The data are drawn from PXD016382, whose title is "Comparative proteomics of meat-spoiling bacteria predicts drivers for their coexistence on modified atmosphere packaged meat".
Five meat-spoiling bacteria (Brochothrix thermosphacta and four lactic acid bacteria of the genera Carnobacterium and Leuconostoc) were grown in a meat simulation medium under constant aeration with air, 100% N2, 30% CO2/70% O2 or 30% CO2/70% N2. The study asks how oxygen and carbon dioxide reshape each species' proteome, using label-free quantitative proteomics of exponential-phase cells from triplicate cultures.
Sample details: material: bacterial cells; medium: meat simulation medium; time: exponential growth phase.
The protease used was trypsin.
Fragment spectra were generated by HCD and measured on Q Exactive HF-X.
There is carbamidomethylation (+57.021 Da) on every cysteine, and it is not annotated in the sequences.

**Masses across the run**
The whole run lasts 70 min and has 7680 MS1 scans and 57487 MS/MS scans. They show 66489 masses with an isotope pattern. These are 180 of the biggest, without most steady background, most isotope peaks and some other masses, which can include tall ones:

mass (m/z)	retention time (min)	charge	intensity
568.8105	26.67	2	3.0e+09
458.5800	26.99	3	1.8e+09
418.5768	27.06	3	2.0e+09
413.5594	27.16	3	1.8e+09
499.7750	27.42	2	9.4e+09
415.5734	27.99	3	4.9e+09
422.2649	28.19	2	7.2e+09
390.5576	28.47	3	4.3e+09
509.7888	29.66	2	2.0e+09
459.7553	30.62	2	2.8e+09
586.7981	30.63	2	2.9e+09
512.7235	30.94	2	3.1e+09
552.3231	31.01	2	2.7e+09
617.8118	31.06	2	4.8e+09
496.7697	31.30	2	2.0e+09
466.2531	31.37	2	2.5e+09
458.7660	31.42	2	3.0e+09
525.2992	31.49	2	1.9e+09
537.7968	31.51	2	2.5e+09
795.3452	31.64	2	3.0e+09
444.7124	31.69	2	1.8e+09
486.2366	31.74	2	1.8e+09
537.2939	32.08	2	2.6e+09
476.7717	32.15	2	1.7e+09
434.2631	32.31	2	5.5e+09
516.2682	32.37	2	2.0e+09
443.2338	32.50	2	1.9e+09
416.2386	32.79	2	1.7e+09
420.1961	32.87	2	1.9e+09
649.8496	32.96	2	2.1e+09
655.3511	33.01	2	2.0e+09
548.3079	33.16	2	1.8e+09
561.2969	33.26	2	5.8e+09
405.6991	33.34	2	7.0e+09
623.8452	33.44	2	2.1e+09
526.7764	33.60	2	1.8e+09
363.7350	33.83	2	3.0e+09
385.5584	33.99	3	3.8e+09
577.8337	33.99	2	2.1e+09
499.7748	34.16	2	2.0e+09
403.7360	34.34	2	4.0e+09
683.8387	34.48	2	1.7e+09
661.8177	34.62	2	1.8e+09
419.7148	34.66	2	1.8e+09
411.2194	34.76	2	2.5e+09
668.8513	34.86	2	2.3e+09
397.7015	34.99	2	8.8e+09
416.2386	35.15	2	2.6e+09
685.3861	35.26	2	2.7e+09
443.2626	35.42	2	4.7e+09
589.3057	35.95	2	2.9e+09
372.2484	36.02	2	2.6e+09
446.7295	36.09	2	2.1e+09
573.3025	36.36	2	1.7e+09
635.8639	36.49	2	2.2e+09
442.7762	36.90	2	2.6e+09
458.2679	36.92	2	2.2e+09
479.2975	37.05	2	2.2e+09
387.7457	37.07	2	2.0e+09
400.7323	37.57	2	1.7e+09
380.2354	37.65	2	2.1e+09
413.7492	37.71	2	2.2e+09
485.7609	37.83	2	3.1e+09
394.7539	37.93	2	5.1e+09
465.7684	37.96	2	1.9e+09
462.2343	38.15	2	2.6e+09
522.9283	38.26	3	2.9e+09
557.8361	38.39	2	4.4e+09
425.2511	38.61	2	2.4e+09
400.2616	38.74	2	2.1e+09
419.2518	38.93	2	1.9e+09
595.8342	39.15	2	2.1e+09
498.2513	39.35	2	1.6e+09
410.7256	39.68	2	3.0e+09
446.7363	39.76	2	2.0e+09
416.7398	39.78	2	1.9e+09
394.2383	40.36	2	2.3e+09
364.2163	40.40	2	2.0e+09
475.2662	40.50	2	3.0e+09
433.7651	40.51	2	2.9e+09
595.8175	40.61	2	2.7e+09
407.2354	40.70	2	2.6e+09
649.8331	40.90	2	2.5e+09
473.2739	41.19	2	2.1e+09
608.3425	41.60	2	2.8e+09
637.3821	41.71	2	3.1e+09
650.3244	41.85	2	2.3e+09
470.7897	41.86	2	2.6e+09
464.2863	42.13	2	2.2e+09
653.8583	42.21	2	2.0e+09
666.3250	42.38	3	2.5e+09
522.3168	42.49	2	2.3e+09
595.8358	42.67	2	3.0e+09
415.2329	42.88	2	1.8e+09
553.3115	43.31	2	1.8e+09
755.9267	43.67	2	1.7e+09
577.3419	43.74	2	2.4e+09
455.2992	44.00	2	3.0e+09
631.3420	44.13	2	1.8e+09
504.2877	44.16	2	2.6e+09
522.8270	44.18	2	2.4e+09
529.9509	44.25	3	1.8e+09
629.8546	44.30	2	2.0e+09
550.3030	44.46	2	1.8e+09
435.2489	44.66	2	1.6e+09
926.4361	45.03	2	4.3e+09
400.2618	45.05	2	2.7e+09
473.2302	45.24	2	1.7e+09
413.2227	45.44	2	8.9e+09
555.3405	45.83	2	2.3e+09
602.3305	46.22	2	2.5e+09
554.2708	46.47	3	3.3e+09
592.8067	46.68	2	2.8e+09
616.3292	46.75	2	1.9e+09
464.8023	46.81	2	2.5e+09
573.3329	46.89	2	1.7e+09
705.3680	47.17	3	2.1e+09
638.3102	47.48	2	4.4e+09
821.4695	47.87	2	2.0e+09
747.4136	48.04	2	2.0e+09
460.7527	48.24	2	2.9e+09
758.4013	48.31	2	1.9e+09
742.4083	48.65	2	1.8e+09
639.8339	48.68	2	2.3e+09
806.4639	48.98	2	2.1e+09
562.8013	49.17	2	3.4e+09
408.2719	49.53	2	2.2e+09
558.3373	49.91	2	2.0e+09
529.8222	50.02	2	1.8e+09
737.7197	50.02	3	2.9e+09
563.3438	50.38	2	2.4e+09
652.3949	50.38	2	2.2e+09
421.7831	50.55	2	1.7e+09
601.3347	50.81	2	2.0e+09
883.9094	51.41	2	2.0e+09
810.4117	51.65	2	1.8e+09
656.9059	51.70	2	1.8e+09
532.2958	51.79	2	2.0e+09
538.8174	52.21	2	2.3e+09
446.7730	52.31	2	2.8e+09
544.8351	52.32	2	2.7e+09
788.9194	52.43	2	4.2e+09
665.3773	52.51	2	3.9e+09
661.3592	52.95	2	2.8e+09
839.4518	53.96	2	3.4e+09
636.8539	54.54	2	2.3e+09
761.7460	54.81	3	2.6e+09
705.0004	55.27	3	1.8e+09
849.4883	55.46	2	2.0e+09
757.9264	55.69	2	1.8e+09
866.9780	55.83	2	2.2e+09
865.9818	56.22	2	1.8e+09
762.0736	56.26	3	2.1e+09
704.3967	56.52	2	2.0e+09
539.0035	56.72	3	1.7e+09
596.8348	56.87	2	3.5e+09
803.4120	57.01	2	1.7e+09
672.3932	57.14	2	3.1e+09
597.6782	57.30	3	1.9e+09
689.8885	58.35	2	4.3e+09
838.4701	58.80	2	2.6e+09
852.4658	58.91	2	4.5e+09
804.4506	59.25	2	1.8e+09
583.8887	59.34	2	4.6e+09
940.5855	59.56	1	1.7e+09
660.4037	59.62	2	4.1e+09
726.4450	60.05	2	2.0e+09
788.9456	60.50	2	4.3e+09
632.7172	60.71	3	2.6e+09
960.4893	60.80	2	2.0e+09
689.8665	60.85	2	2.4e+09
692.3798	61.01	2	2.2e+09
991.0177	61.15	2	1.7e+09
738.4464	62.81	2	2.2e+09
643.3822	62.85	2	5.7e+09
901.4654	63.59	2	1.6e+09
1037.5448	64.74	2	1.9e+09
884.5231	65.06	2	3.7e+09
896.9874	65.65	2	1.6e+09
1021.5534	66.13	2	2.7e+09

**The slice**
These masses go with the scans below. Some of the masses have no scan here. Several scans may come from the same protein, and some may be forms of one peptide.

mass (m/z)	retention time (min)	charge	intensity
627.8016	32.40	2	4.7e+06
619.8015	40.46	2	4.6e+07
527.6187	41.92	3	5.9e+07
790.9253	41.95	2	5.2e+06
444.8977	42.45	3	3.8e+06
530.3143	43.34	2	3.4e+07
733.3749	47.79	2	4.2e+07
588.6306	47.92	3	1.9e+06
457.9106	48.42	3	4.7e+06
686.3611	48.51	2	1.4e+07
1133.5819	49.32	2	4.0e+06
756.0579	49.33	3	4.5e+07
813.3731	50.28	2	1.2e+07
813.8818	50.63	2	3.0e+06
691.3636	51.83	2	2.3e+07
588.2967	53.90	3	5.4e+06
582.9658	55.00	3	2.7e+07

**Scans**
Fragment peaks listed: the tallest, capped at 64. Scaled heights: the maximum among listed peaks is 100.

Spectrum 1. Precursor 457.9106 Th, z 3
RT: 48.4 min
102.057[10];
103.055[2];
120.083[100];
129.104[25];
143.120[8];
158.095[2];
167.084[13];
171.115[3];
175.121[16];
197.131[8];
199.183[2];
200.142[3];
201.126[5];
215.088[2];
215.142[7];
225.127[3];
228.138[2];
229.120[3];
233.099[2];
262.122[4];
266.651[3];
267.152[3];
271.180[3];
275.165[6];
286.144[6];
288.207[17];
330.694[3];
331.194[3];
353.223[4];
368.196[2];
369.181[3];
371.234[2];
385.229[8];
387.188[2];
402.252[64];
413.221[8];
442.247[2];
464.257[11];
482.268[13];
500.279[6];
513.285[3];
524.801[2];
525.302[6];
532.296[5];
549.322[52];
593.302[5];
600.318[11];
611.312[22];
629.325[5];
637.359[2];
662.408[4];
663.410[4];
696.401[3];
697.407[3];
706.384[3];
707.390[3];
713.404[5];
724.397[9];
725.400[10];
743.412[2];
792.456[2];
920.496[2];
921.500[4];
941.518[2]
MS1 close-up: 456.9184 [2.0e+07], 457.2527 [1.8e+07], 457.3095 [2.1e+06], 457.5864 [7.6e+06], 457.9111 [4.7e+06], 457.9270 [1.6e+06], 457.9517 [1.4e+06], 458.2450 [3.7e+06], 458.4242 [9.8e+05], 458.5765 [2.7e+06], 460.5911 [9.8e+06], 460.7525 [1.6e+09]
Fragment matches:
m/z 442.247: y4
m/z 513.285: y5 +A
m/z 600.318: y6 +S
m/z 713.404: y7 +L
m/z 941.518: y9 +DL
m/z 129.104: y1-H2O
m/z 267.152: y2-NH3
m/z 102.057: a1
m/z 233.099: a2
Possible sequences:
  EMGIDLLSASAHK, 0.90
From: Cysteine desulfurase (CNY62_09260, A0A1D2KXT7)

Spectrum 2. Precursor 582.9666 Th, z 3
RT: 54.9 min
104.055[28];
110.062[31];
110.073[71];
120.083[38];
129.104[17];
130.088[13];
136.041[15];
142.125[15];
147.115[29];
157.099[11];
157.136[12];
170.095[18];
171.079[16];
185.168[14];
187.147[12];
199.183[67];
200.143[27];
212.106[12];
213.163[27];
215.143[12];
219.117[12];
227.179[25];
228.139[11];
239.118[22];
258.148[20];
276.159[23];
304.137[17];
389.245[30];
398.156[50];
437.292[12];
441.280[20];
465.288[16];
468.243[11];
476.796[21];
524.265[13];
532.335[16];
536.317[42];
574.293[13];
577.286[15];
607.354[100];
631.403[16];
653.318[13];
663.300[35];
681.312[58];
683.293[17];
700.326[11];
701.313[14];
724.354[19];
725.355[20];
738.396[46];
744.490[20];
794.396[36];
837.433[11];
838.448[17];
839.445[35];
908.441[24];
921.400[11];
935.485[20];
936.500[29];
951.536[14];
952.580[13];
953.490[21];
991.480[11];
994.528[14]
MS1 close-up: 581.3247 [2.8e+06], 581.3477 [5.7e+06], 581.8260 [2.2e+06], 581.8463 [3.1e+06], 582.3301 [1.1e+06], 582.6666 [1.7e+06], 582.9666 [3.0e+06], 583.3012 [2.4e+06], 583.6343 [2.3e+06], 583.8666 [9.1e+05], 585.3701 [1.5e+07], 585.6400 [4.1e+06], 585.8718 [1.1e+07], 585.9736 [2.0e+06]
Fragment matches:
m/z 147.115: y1 +K
m/z 276.159: y2 +E
m/z 389.245: y3 +L
m/z 536.317: y4 +F
m/z 607.354: y5 +A
m/z 738.396: y6 +M
m/z 839.445: y7 +T
m/z 953.490: y8 +N
m/z 398.156: b3 +MEH
m/z 681.312: b6 +PSV
m/z 794.396: b7 +L
m/z 908.441: b8 +N
m/z 129.104: y1-H2O
m/z 130.088: y1-NH3
m/z 258.148: y2-H2O
m/z 935.485: y8-H2O
m/z 468.243: y8-H2O 2+
m/z 663.300: b6-H2O
m/z 991.480: b9-H2O
m/z 653.318: a6
m/z 577.286: prec-NH3 3+
m/z 185.168: internal VL-CO
m/z 200.143: internal LN-CO
m/z 213.163: internal VL
m/z 219.117: internal AF
m/z 228.139: internal LN
m/z 304.137: internal TMA
m/z 104.055: imm M
m/z 110.073: imm H
m/z 120.083: imm F
Possible sequences:
  MEHPSVLNTMAFLEK, 0.99
From: Cysteine desulfurase (CNY62_09260, A0A1D2KXT7)

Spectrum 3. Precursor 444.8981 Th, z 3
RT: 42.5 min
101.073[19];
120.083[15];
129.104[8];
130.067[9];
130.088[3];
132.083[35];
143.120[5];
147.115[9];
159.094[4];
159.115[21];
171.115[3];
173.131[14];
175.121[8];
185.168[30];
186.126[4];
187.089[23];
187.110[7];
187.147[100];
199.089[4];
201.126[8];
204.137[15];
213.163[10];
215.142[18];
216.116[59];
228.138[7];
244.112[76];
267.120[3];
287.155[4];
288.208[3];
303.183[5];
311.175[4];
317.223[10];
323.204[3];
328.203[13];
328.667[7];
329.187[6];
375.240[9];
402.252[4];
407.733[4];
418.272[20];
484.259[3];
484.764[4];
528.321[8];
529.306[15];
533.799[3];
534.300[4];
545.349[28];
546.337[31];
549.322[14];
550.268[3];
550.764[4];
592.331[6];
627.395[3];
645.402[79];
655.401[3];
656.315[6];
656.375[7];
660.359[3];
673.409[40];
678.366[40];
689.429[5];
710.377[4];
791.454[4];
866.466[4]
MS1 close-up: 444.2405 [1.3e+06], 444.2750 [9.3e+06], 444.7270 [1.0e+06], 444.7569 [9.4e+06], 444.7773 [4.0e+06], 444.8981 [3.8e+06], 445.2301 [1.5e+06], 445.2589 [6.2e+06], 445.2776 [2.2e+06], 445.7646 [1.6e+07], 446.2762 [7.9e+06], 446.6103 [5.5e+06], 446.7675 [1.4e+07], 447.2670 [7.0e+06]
Fragment matches:
m/z 147.115: y1 +K
m/z 204.137: y2 +G
m/z 317.223: y3 +I
m/z 159.115: y3 2+
m/z 129.104: y1-H2O
m/z 130.088: y1-NH3
m/z 186.126: y2-H2O
m/z 187.110: y2-NH3
m/z 101.073: imm Q
m/z 120.083: imm F
Possible sequences:
  (+42.01)-M(+15.99)QIVFHSDIGK, 0.85
From: protein-serine/threonine phosphatase (CKN69_10850, A0A2R8A1A0, Carnobacterium divergens)

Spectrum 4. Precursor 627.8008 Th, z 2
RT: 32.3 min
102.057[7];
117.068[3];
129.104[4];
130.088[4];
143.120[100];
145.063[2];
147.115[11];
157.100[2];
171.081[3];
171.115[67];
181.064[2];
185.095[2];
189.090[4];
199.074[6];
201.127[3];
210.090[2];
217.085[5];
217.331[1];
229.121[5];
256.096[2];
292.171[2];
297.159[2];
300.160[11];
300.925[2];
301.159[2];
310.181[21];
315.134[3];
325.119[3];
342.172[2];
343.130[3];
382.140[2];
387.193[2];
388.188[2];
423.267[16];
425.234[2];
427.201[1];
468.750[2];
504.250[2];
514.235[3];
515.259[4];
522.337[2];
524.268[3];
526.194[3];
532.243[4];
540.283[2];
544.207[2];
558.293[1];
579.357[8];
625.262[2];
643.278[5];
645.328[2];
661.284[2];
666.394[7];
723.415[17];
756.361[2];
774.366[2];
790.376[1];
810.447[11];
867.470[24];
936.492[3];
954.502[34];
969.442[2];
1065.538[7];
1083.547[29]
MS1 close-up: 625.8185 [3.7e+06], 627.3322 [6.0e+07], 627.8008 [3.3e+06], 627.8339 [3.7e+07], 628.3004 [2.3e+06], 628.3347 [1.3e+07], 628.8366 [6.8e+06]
Fragment matches:
m/z 147.115: y1 +K
m/z 969.442: y9
m/z 185.095: b2 +SP
m/z 130.088: y1-NH3
m/z 157.100: a2
Possible sequences:
  SPTSDGTLM(+15.99)AMK, 0.55
  SPTSDGTLMAM(+15.99)K, 0.35
Too few site-determining ions to place the modification firmly.
From: Cysteine desulfurase (CNY62_09260, A0A1D2KXT7)

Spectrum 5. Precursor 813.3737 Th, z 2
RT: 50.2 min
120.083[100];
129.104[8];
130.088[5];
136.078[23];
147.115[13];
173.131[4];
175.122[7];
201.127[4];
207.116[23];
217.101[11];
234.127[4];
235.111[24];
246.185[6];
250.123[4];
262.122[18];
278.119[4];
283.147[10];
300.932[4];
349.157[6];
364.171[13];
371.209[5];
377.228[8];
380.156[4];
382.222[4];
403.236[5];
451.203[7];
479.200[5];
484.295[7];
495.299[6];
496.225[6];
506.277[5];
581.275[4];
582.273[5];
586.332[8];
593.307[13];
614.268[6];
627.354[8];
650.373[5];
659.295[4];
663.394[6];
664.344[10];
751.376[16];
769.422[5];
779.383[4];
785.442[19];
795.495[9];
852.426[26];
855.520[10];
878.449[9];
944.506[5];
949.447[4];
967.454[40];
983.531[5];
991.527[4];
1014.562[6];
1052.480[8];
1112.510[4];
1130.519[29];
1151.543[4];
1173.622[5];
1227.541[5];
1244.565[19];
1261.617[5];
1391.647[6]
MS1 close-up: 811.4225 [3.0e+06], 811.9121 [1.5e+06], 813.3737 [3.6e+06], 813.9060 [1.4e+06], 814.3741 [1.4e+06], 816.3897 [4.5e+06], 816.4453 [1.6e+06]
Fragment matches:
m/z 147.115: y1 +K
m/z 246.185: y2 +V
m/z 377.228: y3 +M
m/z 506.277: y4 +E
m/z 593.307: y5 +S
m/z 664.344: y6 +A
m/z 751.376: y7 +S
m/z 852.426: y8 +T
m/z 967.454: y9 +D
m/z 1130.519: y10 +Y
m/z 1244.565: y11 +N
m/z 1391.647: y12 +F
m/z 235.111: b2 +FS
m/z 496.225: b4 +FN
m/z 659.295: b5 +Y
m/z 129.104: y1-H2O
m/z 130.088: y1-NH3
m/z 949.447: y9-H2O
m/z 1112.510: y10-H2O
m/z 1227.541: y11-NH3
m/z 614.268: y11-NH3 2+
m/z 217.101: b2-H2O
m/z 364.171: b3-H2O
m/z 479.200: b4-NH3
m/z 207.116: a2
m/z 234.127: internal FN-CO
m/z 250.123: internal NY-CO
m/z 262.122: internal FN
m/z 278.119: internal NY
m/z 349.157: internal SFN
m/z 120.083: imm F
m/z 136.078: imm Y
Possible sequences:
  FSFNYDTSASEMVK, 0.99
From: Cysteine desulfurase (CNY62_09260, A0A1D2KXT7)

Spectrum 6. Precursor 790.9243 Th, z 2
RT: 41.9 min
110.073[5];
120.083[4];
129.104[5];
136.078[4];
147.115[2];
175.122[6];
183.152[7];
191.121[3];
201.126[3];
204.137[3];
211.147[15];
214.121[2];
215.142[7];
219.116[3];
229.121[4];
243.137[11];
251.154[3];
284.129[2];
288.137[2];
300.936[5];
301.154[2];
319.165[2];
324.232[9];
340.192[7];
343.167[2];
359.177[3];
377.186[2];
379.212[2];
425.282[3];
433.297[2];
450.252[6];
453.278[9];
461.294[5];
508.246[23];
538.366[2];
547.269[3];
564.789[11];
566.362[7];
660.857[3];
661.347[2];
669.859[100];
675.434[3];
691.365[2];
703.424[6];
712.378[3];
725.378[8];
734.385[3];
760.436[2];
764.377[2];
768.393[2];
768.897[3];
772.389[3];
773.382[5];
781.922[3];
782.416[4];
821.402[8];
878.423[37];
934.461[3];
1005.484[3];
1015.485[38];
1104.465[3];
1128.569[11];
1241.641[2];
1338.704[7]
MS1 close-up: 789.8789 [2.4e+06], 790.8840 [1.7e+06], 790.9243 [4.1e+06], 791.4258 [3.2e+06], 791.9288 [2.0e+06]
Fragment matches:
m/z 175.122: y1 +R
m/z 379.212: y3 +GF
m/z 450.252: y4 +A
m/z 764.377: y7 +GQE
m/z 821.402: y8 +G
m/z 878.423: y9 +G
m/z 1015.485: y10 +H
m/z 508.246: y10 2+
m/z 1128.569: y11 +L
m/z 564.789: y11 2+
m/z 1338.704: y13 +PL
m/z 669.859: y13 2+
m/z 734.385: y14 2+ +E
m/z 243.137: b2 +IE
m/z 340.192: b3 +P
m/z 453.278: b4 +L
m/z 566.362: b5 +L
m/z 703.424: b6 +H
m/z 660.857: y13-H2O 2+
m/z 661.347: y13-NH3 2+
m/z 725.378: y14-H2O 2+
m/z 215.142: a2
m/z 425.282: a4
m/z 538.366: a5
m/z 781.922: prec-H2O 2+
m/z 782.416: prec-NH3 2+
m/z 183.152: internal PL-CO
m/z 211.147: internal PL
m/z 251.154: internal LH
m/z 324.232: internal PLL
m/z 461.294: internal PLLH
m/z 110.073: imm H
m/z 120.083: imm F
Possible sequences:
  IEPLLHGGGQEAGFR, 0.99
From: Cysteine desulfurase (CNY62_09260, A0A1D2KXT7)

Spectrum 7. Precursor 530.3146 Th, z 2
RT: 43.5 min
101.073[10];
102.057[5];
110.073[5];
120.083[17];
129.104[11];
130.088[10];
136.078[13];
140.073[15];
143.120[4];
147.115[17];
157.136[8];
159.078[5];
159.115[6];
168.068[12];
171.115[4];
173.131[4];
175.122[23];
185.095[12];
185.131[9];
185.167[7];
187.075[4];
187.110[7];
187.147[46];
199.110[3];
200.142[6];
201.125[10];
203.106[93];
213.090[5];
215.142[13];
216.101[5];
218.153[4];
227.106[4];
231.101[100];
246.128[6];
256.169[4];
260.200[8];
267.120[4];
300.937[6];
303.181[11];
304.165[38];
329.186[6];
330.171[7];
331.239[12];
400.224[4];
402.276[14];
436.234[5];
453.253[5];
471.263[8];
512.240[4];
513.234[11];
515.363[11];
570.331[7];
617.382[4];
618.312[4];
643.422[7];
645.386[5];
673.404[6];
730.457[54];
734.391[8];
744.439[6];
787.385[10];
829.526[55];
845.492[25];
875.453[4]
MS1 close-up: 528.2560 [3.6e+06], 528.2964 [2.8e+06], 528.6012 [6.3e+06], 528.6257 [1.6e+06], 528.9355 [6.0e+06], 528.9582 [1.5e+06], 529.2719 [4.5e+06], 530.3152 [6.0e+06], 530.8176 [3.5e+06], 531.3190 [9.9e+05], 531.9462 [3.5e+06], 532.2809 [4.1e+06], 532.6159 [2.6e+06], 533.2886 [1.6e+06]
Fragment matches:
m/z 147.115: y1 +K
m/z 260.200: y2 +L
m/z 331.239: y3 +A
m/z 402.276: y4 +A
m/z 515.363: y5 +L
m/z 643.422: y6 +Q
m/z 730.457: y7 +S
m/z 829.526: y8 +V
m/z 231.101: b2 +TE
m/z 330.171: b3 +V
m/z 129.104: y1-H2O
m/z 130.088: y1-NH3
m/z 213.090: b2-H2O
m/z 203.106: a2
m/z 157.136: internal LA-CO
m/z 159.115: internal VS-CO
m/z 185.131: internal LA
m/z 187.110: internal VS
m/z 216.101: internal SQ
m/z 256.169: internal LAA
m/z 329.186: internal SQL
m/z 400.224: internal SQLA
m/z 101.073: imm Q
m/z 102.057: imm E
Possible sequences:
  TEVSQLAALK, 0.99
From: Cysteine desulfurase (CNY62_09260, A0A1D2KXT7)

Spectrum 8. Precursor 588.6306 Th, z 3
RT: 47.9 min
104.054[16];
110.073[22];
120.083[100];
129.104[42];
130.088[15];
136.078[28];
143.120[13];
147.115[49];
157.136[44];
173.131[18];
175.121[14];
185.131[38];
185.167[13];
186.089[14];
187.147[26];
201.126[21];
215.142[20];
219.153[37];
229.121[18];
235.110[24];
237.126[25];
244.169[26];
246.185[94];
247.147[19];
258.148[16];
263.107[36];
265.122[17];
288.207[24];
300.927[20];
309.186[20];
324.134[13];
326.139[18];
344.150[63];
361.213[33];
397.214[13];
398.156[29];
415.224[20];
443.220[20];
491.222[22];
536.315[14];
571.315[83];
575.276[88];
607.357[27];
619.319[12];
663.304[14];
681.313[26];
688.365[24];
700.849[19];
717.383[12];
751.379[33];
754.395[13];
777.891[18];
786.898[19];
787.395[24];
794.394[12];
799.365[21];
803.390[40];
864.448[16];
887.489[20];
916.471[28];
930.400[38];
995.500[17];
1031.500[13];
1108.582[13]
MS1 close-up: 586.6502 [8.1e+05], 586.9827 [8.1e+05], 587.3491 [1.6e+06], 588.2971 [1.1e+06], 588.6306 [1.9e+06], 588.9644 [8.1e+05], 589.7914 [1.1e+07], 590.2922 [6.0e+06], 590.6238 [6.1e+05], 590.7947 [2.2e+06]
Fragment matches:
m/z 147.115: y1 +K
m/z 536.315: y4 +FLE
m/z 607.357: y5 +A
m/z 754.395: y6 +M(+15.99)
m/z 398.156: b3 +MEH
m/z 681.313: b6 +PSV
m/z 794.394: b7 +L
m/z 129.104: y1-H2O
m/z 130.088: y1-NH3
m/z 258.148: y2-H2O
m/z 663.304: b6-H2O
m/z 104.054: imm M
m/z 110.073: imm H
m/z 120.083: imm F
Possible sequences:
  MEHPSVLNTM(+15.99)AFLEK as its M+1 isotope, 0.90
From: Cysteine desulfurase (CNY62_09260, A0A1D2KXT7)

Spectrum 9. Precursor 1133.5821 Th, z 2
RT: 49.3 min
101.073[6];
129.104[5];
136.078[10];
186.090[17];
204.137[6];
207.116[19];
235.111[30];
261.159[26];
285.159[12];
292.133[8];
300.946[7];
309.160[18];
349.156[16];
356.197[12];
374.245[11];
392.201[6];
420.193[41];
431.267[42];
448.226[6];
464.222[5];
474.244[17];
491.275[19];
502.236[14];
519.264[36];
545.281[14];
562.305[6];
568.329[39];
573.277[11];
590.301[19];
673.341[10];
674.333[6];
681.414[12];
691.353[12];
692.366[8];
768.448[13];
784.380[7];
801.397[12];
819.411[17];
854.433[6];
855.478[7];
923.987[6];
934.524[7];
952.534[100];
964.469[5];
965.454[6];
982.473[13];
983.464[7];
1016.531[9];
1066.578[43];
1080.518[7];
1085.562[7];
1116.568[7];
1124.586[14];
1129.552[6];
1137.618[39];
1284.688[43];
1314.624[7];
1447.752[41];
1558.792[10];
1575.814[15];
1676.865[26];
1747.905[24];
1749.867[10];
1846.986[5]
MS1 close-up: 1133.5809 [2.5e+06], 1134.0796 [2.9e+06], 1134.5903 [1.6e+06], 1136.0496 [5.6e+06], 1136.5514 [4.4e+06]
Fragment matches:
m/z 204.137: y2 +GK
m/z 261.159: y3 +G
m/z 374.245: y4 +L
m/z 431.267: y5 +G
m/z 568.329: y6 +H
m/z 681.414: y7 +L
m/z 768.448: y8 +S
m/z 855.478: y9 +S
m/z 952.534: y10 +P
m/z 1066.578: y11 +N
m/z 1137.618: y12 +A
m/z 1284.688: y13 +F
m/z 1447.752: y14 +Y
m/z 1575.814: y15 +Q
m/z 1676.865: y16 +T
m/z 1747.905: y17 +A
m/z 1846.986: y18 +V
m/z 923.987: y18 2+
m/z 1016.531: y20 2+ +GQ
m/z 235.111: b2 +AY
m/z 292.133: b3 +G
m/z 420.193: b4 +Q
m/z 519.264: b5 +V
m/z 590.301: b6 +A
m/z 691.353: b7 +T
m/z 819.411: b8 +Q
m/z 982.473: b9 +Y
m/z 1129.552: b10 +F
m/z 1314.624: b12 +AN
m/z 129.104: y1-H2O
m/z 934.524: y10-H2O
m/z 1558.792: y15-NH3
m/z 502.236: b5-NH3
m/z 573.277: b6-NH3
m/z 673.341: b7-H2O
m/z 801.397: b8-H2O
m/z 964.469: b9-H2O
m/z 965.454: b9-NH3
m/z 207.116: a2
m/z 392.201: a4
m/z 562.305: a6
m/z 1124.586: prec-H2O 2+
m/z 186.090: internal GQ
m/z 285.159: internal GQV
m/z 349.156: internal YGQ
m/z 356.197: internal GQVA
m/z 448.226: internal YGQV
m/z 464.222: internal ATQY
m/z 101.073: imm Q
m/z 136.078: imm Y
Possible sequences:
  AYGQVATQYFANPSSLHGLGGK, 0.99
From: Cysteine desulfurase (CNY62_09260, A0A1D2KXT7)

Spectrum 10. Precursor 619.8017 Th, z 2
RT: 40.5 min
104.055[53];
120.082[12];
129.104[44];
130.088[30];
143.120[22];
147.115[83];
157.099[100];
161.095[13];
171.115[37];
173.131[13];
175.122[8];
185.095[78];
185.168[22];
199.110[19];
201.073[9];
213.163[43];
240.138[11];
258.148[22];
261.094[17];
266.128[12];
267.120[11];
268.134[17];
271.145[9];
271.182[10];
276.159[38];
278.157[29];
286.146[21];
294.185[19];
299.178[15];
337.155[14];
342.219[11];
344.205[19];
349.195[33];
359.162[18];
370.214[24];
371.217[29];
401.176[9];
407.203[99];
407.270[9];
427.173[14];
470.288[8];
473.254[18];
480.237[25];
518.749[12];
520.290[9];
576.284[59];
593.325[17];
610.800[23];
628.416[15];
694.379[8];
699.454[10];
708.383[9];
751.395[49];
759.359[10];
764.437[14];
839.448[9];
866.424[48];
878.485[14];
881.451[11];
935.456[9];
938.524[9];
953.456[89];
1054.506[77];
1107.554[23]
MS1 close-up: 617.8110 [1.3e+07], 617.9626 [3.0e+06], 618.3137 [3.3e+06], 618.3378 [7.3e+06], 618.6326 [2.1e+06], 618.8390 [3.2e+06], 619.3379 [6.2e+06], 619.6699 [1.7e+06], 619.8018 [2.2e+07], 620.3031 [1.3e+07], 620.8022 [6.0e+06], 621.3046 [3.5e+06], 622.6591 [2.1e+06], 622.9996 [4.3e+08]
Fragment matches:
m/z 147.115: y1 +K
m/z 278.157: y2 +M
m/z 349.195: y3 +A
m/z 480.237: y4 +M
m/z 593.325: y5 +L
m/z 694.379: y6 +T
m/z 751.395: y7 +G
m/z 866.424: y8 +D
m/z 953.456: y9 +S
m/z 1054.506: y10 +T
m/z 576.284: y11 2+ +P
m/z 185.095: b2 +SP
m/z 286.146: b3 +T
m/z 759.359: b8
m/z 129.104: y1-H2O
m/z 130.088: y1-NH3
m/z 518.749: y10-H2O 2+
m/z 268.134: b3-H2O
m/z 157.099: a2
m/z 258.148: a3
m/z 610.800: prec-H2O 2+
m/z 171.115: internal PT-CO
m/z 199.110: internal PT
m/z 401.176: internal PTSD
m/z 104.055: imm M
Possible sequences:
  SPTSDGTLMAMK, 0.99
From: Cysteine desulfurase (CNY62_09260, A0A1D2KXT7)

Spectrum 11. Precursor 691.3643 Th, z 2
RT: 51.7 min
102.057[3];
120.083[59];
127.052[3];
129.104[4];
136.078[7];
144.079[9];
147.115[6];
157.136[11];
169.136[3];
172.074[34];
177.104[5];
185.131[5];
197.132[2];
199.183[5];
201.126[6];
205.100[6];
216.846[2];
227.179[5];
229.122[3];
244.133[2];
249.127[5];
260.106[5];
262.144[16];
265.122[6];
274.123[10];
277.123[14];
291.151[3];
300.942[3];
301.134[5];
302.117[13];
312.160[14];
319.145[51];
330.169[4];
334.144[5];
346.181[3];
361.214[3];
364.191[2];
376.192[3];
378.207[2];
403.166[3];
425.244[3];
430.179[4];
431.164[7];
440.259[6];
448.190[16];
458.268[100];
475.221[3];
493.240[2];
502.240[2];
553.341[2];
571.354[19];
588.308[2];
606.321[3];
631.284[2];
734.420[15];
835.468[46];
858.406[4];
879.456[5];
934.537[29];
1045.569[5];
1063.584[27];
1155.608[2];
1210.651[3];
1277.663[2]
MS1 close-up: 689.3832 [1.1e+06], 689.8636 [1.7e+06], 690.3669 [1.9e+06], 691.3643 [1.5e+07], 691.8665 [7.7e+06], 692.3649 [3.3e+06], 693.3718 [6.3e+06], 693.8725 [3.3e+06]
Fragment matches:
m/z 147.115: y1 +K
m/z 262.144: y2 +D
m/z 361.214: y3 +V
m/z 458.268: y4 +P
m/z 571.354: y5 +L
m/z 734.420: y6 +Y
m/z 835.468: y7 +T
m/z 934.537: y8 +V
m/z 1063.584: y9 +E
m/z 1210.651: y10 +F
m/z 172.074: b2 +NG
m/z 319.145: b3 +F
m/z 448.190: b4 +E
m/z 129.104: y1-H2O
m/z 244.133: y2-H2O
m/z 440.259: y4-H2O
m/z 553.341: y5-H2O
m/z 1045.569: y9-H2O
m/z 301.134: b3-H2O
m/z 302.117: b3-NH3
m/z 430.179: b4-H2O
m/z 431.164: b4-NH3
m/z 631.284: b6-NH3
m/z 144.079: a2
m/z 291.151: a3
m/z 169.136: internal PV-CO
m/z 177.104: internal GF-CO
m/z 197.132: internal PV
m/z 201.126: internal VT
m/z 205.100: internal GF
m/z 229.122: internal EV
m/z 249.127: internal FE-CO
m/z 265.122: internal TY
m/z 277.123: internal FE
m/z 312.160: internal PVD
m/z 330.169: internal EVT
m/z 334.144: internal GFE
m/z 346.181: internal VTY-H2O
m/z 364.191: internal VTY
m/z 376.192: internal FEV
m/z 378.207: internal TYL
m/z 425.244: internal LPVD
m/z 493.240: internal EVTY
m/z 102.057: imm E
m/z 120.083: imm F
m/z 136.078: imm Y
Possible sequences:
  NGFEVTYLPVDK, 0.99
From: Cysteine desulfurase (CNY62_09260, A0A1D2KXT7)

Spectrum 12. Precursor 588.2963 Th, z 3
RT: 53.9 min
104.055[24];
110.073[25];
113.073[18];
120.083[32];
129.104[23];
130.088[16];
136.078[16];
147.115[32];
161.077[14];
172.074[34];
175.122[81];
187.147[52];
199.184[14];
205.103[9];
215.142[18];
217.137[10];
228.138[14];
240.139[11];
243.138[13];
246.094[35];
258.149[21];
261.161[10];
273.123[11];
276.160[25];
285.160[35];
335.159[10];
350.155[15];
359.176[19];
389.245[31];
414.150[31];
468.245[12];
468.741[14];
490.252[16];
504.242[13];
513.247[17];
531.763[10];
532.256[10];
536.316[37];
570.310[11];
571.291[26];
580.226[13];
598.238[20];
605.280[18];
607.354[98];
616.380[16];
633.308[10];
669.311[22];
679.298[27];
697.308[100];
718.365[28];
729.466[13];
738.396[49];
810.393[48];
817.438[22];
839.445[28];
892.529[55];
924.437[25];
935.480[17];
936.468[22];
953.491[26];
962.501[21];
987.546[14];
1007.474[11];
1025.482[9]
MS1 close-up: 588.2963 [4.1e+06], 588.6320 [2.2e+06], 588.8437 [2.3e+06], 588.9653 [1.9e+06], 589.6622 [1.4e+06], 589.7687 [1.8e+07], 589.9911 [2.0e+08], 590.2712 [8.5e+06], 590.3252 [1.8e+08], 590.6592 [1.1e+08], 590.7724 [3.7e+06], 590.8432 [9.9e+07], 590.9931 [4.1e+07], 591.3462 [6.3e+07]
Against scan 2, the neutral mass is about 15.99 Da heavier. The peaks in common include scan 2's y1, y2, y3, y4, y5, y6, y7 and y8. Shifted by that mass: scan 2's b3 to 414.150, b6 to 697.308, b7 to 810.393, b8 to 924.437.
Fragment matches:
m/z 147.115: y1 +K
m/z 276.160: y2 +E
m/z 389.245: y3 +L
m/z 536.316: y4 +F
m/z 607.354: y5 +A
m/z 738.396: y6 +M
m/z 839.445: y7 +T
m/z 953.491: y8 +N
m/z 414.150: b3 +M(+15.99)EH
m/z 598.238: b5 +PS
m/z 697.308: b6 +V
m/z 810.393: b7 +L
m/z 924.437: b8 +N
m/z 1025.482: b9 +T
m/z 513.247: b9 2+
m/z 129.104: y1-H2O
m/z 130.088: y1-NH3
m/z 258.149: y2-H2O
m/z 935.480: y8-H2O
m/z 936.468: y8-NH3
m/z 468.245: y8-H2O 2+
m/z 580.226: b5-H2O
m/z 633.308: b6-CH4SO
m/z 679.298: b6-H2O
m/z 1007.474: b9-H2O
m/z 504.242: b9-H2O 2+
m/z 605.280: b11-H2O 2+
m/z 669.311: a6
m/z 215.142: internal LE-CO
m/z 228.138: internal LN
m/z 243.138: internal LE
m/z 261.161: internal FL
m/z 104.055: imm M
m/z 110.073: imm H
m/z 120.083: imm F
Possible sequences:
  M(+15.99)EHPSVLNTMAFLEK, 0.99
From: Cysteine desulfurase (CNY62_09260, A0A1D2KXT7)

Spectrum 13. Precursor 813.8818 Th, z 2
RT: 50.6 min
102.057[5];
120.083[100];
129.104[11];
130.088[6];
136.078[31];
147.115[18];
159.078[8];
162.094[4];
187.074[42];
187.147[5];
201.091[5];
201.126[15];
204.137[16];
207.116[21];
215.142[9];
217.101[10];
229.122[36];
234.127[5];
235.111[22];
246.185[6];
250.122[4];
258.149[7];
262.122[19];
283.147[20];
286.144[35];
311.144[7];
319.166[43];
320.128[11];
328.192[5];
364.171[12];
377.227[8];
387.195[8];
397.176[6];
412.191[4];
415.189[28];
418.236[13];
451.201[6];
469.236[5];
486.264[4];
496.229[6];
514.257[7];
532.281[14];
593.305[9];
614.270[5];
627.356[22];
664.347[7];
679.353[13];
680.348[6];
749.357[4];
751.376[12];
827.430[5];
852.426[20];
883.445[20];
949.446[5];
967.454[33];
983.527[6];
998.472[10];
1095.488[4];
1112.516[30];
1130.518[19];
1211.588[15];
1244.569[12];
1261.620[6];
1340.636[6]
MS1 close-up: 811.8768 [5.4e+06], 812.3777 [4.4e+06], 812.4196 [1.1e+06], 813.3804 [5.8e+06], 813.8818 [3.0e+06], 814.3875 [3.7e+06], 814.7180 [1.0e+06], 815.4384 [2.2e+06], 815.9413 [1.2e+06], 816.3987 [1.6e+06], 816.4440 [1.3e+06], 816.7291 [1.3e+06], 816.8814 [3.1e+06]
Fragment matches:
m/z 147.115: y1 +K
m/z 246.185: y2 +V
m/z 377.227: y3 +M
m/z 593.305: y5 +SE
m/z 664.347: y6 +A
m/z 751.376: y7 +S
m/z 852.426: y8 +T
m/z 967.454: y9 +D
m/z 1130.518: y10 +Y
m/z 1244.569: y11 +N
m/z 235.111: b2 +FS
m/z 496.229: b4 +FN
m/z 129.104: y1-H2O
m/z 130.088: y1-NH3
m/z 949.446: y9-H2O
m/z 1112.516: y10-H2O
m/z 614.270: y11-NH3 2+
m/z 217.101: b2-H2O
m/z 364.171: b3-H2O
m/z 207.116: a2
m/z 102.057: imm E
m/z 120.083: imm F
m/z 136.078: imm Y
Possible sequences:
  FSFNYDTSASEMVK as its M+1 isotope, 0.90
From: Cysteine desulfurase (CNY62_09260, A0A1D2KXT7)

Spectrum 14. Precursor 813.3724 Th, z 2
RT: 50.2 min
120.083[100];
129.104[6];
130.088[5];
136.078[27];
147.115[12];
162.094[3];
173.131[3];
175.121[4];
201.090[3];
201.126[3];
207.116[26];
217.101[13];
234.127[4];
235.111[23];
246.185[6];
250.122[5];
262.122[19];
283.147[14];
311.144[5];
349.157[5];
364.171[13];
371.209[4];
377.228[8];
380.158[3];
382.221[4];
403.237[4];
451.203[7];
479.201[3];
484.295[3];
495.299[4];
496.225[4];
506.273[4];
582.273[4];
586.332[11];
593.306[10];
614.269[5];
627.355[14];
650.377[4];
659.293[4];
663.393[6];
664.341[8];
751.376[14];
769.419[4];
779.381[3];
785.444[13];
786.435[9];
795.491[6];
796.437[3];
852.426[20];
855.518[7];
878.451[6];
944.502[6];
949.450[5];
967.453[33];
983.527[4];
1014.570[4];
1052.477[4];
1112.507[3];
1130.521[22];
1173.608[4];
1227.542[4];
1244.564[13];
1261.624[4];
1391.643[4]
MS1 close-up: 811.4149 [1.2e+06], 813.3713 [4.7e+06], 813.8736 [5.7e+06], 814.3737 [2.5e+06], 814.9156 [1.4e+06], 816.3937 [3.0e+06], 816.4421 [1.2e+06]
The same precursor as scan 5 and at about the same time. Recurring here: that scan's y5, y6, y7, y8, y9, y10, y11 and y12.
Fragment matches:
m/z 147.115: y1 +K
m/z 246.185: y2 +V
m/z 377.228: y3 +M
m/z 506.273: y4 +E
m/z 593.306: y5 +S
m/z 664.341: y6 +A
m/z 751.376: y7 +S
m/z 852.426: y8 +T
m/z 967.453: y9 +D
m/z 1130.521: y10 +Y
m/z 1244.564: y11 +N
m/z 1391.643: y12 +F
m/z 235.111: b2 +FS
m/z 496.225: b4 +FN
m/z 659.293: b5 +Y
m/z 129.104: y1-H2O
m/z 130.088: y1-NH3
m/z 949.450: y9-H2O
m/z 1112.507: y10-H2O
m/z 1227.542: y11-NH3
m/z 614.269: y11-NH3 2+
m/z 217.101: b2-H2O
m/z 364.171: b3-H2O
m/z 479.201: b4-NH3
m/z 207.116: a2
m/z 234.127: internal FN-CO
m/z 262.122: internal FN
m/z 349.157: internal SFN
m/z 120.083: imm F
m/z 136.078: imm Y
Possible sequences:
  FSFNYDTSASEMVK, 0.99
From: Cysteine desulfurase (CNY62_09260, A0A1D2KXT7)

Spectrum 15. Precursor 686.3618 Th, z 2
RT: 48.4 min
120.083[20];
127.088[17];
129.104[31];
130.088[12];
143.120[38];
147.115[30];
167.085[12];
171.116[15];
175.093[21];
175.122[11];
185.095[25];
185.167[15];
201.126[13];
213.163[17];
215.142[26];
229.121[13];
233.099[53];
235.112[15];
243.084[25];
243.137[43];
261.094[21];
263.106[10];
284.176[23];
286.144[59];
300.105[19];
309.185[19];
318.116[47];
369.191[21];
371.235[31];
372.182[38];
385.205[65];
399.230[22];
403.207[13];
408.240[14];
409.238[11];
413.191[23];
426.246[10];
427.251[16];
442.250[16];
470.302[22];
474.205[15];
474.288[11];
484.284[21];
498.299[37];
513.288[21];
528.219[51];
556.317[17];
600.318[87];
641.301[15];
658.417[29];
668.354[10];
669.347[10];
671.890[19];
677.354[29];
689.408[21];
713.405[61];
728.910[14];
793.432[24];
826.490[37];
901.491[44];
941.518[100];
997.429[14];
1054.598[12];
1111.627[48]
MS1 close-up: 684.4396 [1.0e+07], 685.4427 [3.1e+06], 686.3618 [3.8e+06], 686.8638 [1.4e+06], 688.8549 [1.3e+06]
Same neutral mass as scan 1, at another charge and at about the same time. Shared peaks include scan 1's y4, y5, y6, y7 and y9.
Fragment matches:
m/z 147.115: y1 +K
m/z 284.176: y2 +H
m/z 442.250: y4 +SA
m/z 513.288: y5 +A
m/z 600.318: y6 +S
m/z 713.405: y7 +L
m/z 826.490: y8 +L
m/z 941.518: y9 +D
m/z 1054.598: y10 +I
m/z 1111.627: y11 +G
m/z 556.317: y11 2+
m/z 261.094: b2 +EM
m/z 318.116: b3 +G
m/z 129.104: y1-H2O
m/z 130.088: y1-NH3
m/z 243.084: b2-H2O
m/z 300.105: b3-H2O
m/z 413.191: b4-H2O
m/z 528.219: b5-H2O
m/z 641.301: b6-H2O
m/z 233.099: a2
m/z 677.354: prec-H2O 2+
m/z 143.120: internal GI-CO
m/z 171.116: internal GI
m/z 201.126: internal LS
m/z 229.121: internal ID
m/z 286.144: internal GID
m/z 399.230: internal GIDL
Possible sequences:
  EMGIDLLSASAHK, 0.99
From: Cysteine desulfurase (CNY62_09260, A0A1D2KXT7)

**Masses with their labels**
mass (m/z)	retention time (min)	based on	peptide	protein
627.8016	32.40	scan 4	SPTSDGTLM(+15.99)AMK (site uncertain)	Cysteine desulfurase (A0A1D2KXT7)
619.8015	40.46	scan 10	SPTSDGTLMAMK	Cysteine desulfurase (A0A1D2KXT7)
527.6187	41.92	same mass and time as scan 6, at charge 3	IEPLLHGGGQEAGFR	Cysteine desulfurase (A0A1D2KXT7)
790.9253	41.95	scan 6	IEPLLHGGGQEAGFR	Cysteine desulfurase (A0A1D2KXT7)
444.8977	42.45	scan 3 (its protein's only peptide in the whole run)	(+42.01)-M(+15.99)QIVFHSDIGK	protein-serine/threonine phosphatase (A0A2R8A1A0) (rests on one peptide)
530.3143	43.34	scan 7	TEVSQLAALK	Cysteine desulfurase (A0A1D2KXT7)
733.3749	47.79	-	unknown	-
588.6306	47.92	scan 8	MEHPSVLNTM(+15.99)AFLEK as its M+1 isotope	Cysteine desulfurase (A0A1D2KXT7)
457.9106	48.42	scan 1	EMGIDLLSASAHK	Cysteine desulfurase (A0A1D2KXT7)
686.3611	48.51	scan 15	EMGIDLLSASAHK	Cysteine desulfurase (A0A1D2KXT7)
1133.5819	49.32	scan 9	AYGQVATQYFANPSSLHGLGGK	Cysteine desulfurase (A0A1D2KXT7)
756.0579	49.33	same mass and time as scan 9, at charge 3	AYGQVATQYFANPSSLHGLGGK	Cysteine desulfurase (A0A1D2KXT7)
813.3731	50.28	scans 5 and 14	FSFNYDTSASEMVK	Cysteine desulfurase (A0A1D2KXT7)
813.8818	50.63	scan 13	FSFNYDTSASEMVK as its M+1 isotope	Cysteine desulfurase (A0A1D2KXT7)
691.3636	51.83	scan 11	NGFEVTYLPVDK	Cysteine desulfurase (A0A1D2KXT7)
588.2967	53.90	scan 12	M(+15.99)EHPSVLNTMAFLEK	Cysteine desulfurase (A0A1D2KXT7)
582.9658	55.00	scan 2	MEHPSVLNTMAFLEK	Cysteine desulfurase (A0A1D2KXT7)

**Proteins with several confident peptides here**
- Scans 1, 2, 4, 5, 6, 7, 8, 9, 10, 11, 12, 13, 14 and 15: 8 peptides of Cysteine desulfurase (CNY62_09260, A0A1D2KXT7). These scans cover residues 19-40, 96-122, 189-201, 219-233, 258-267, 326-337 and 349-362 of its 379 residues.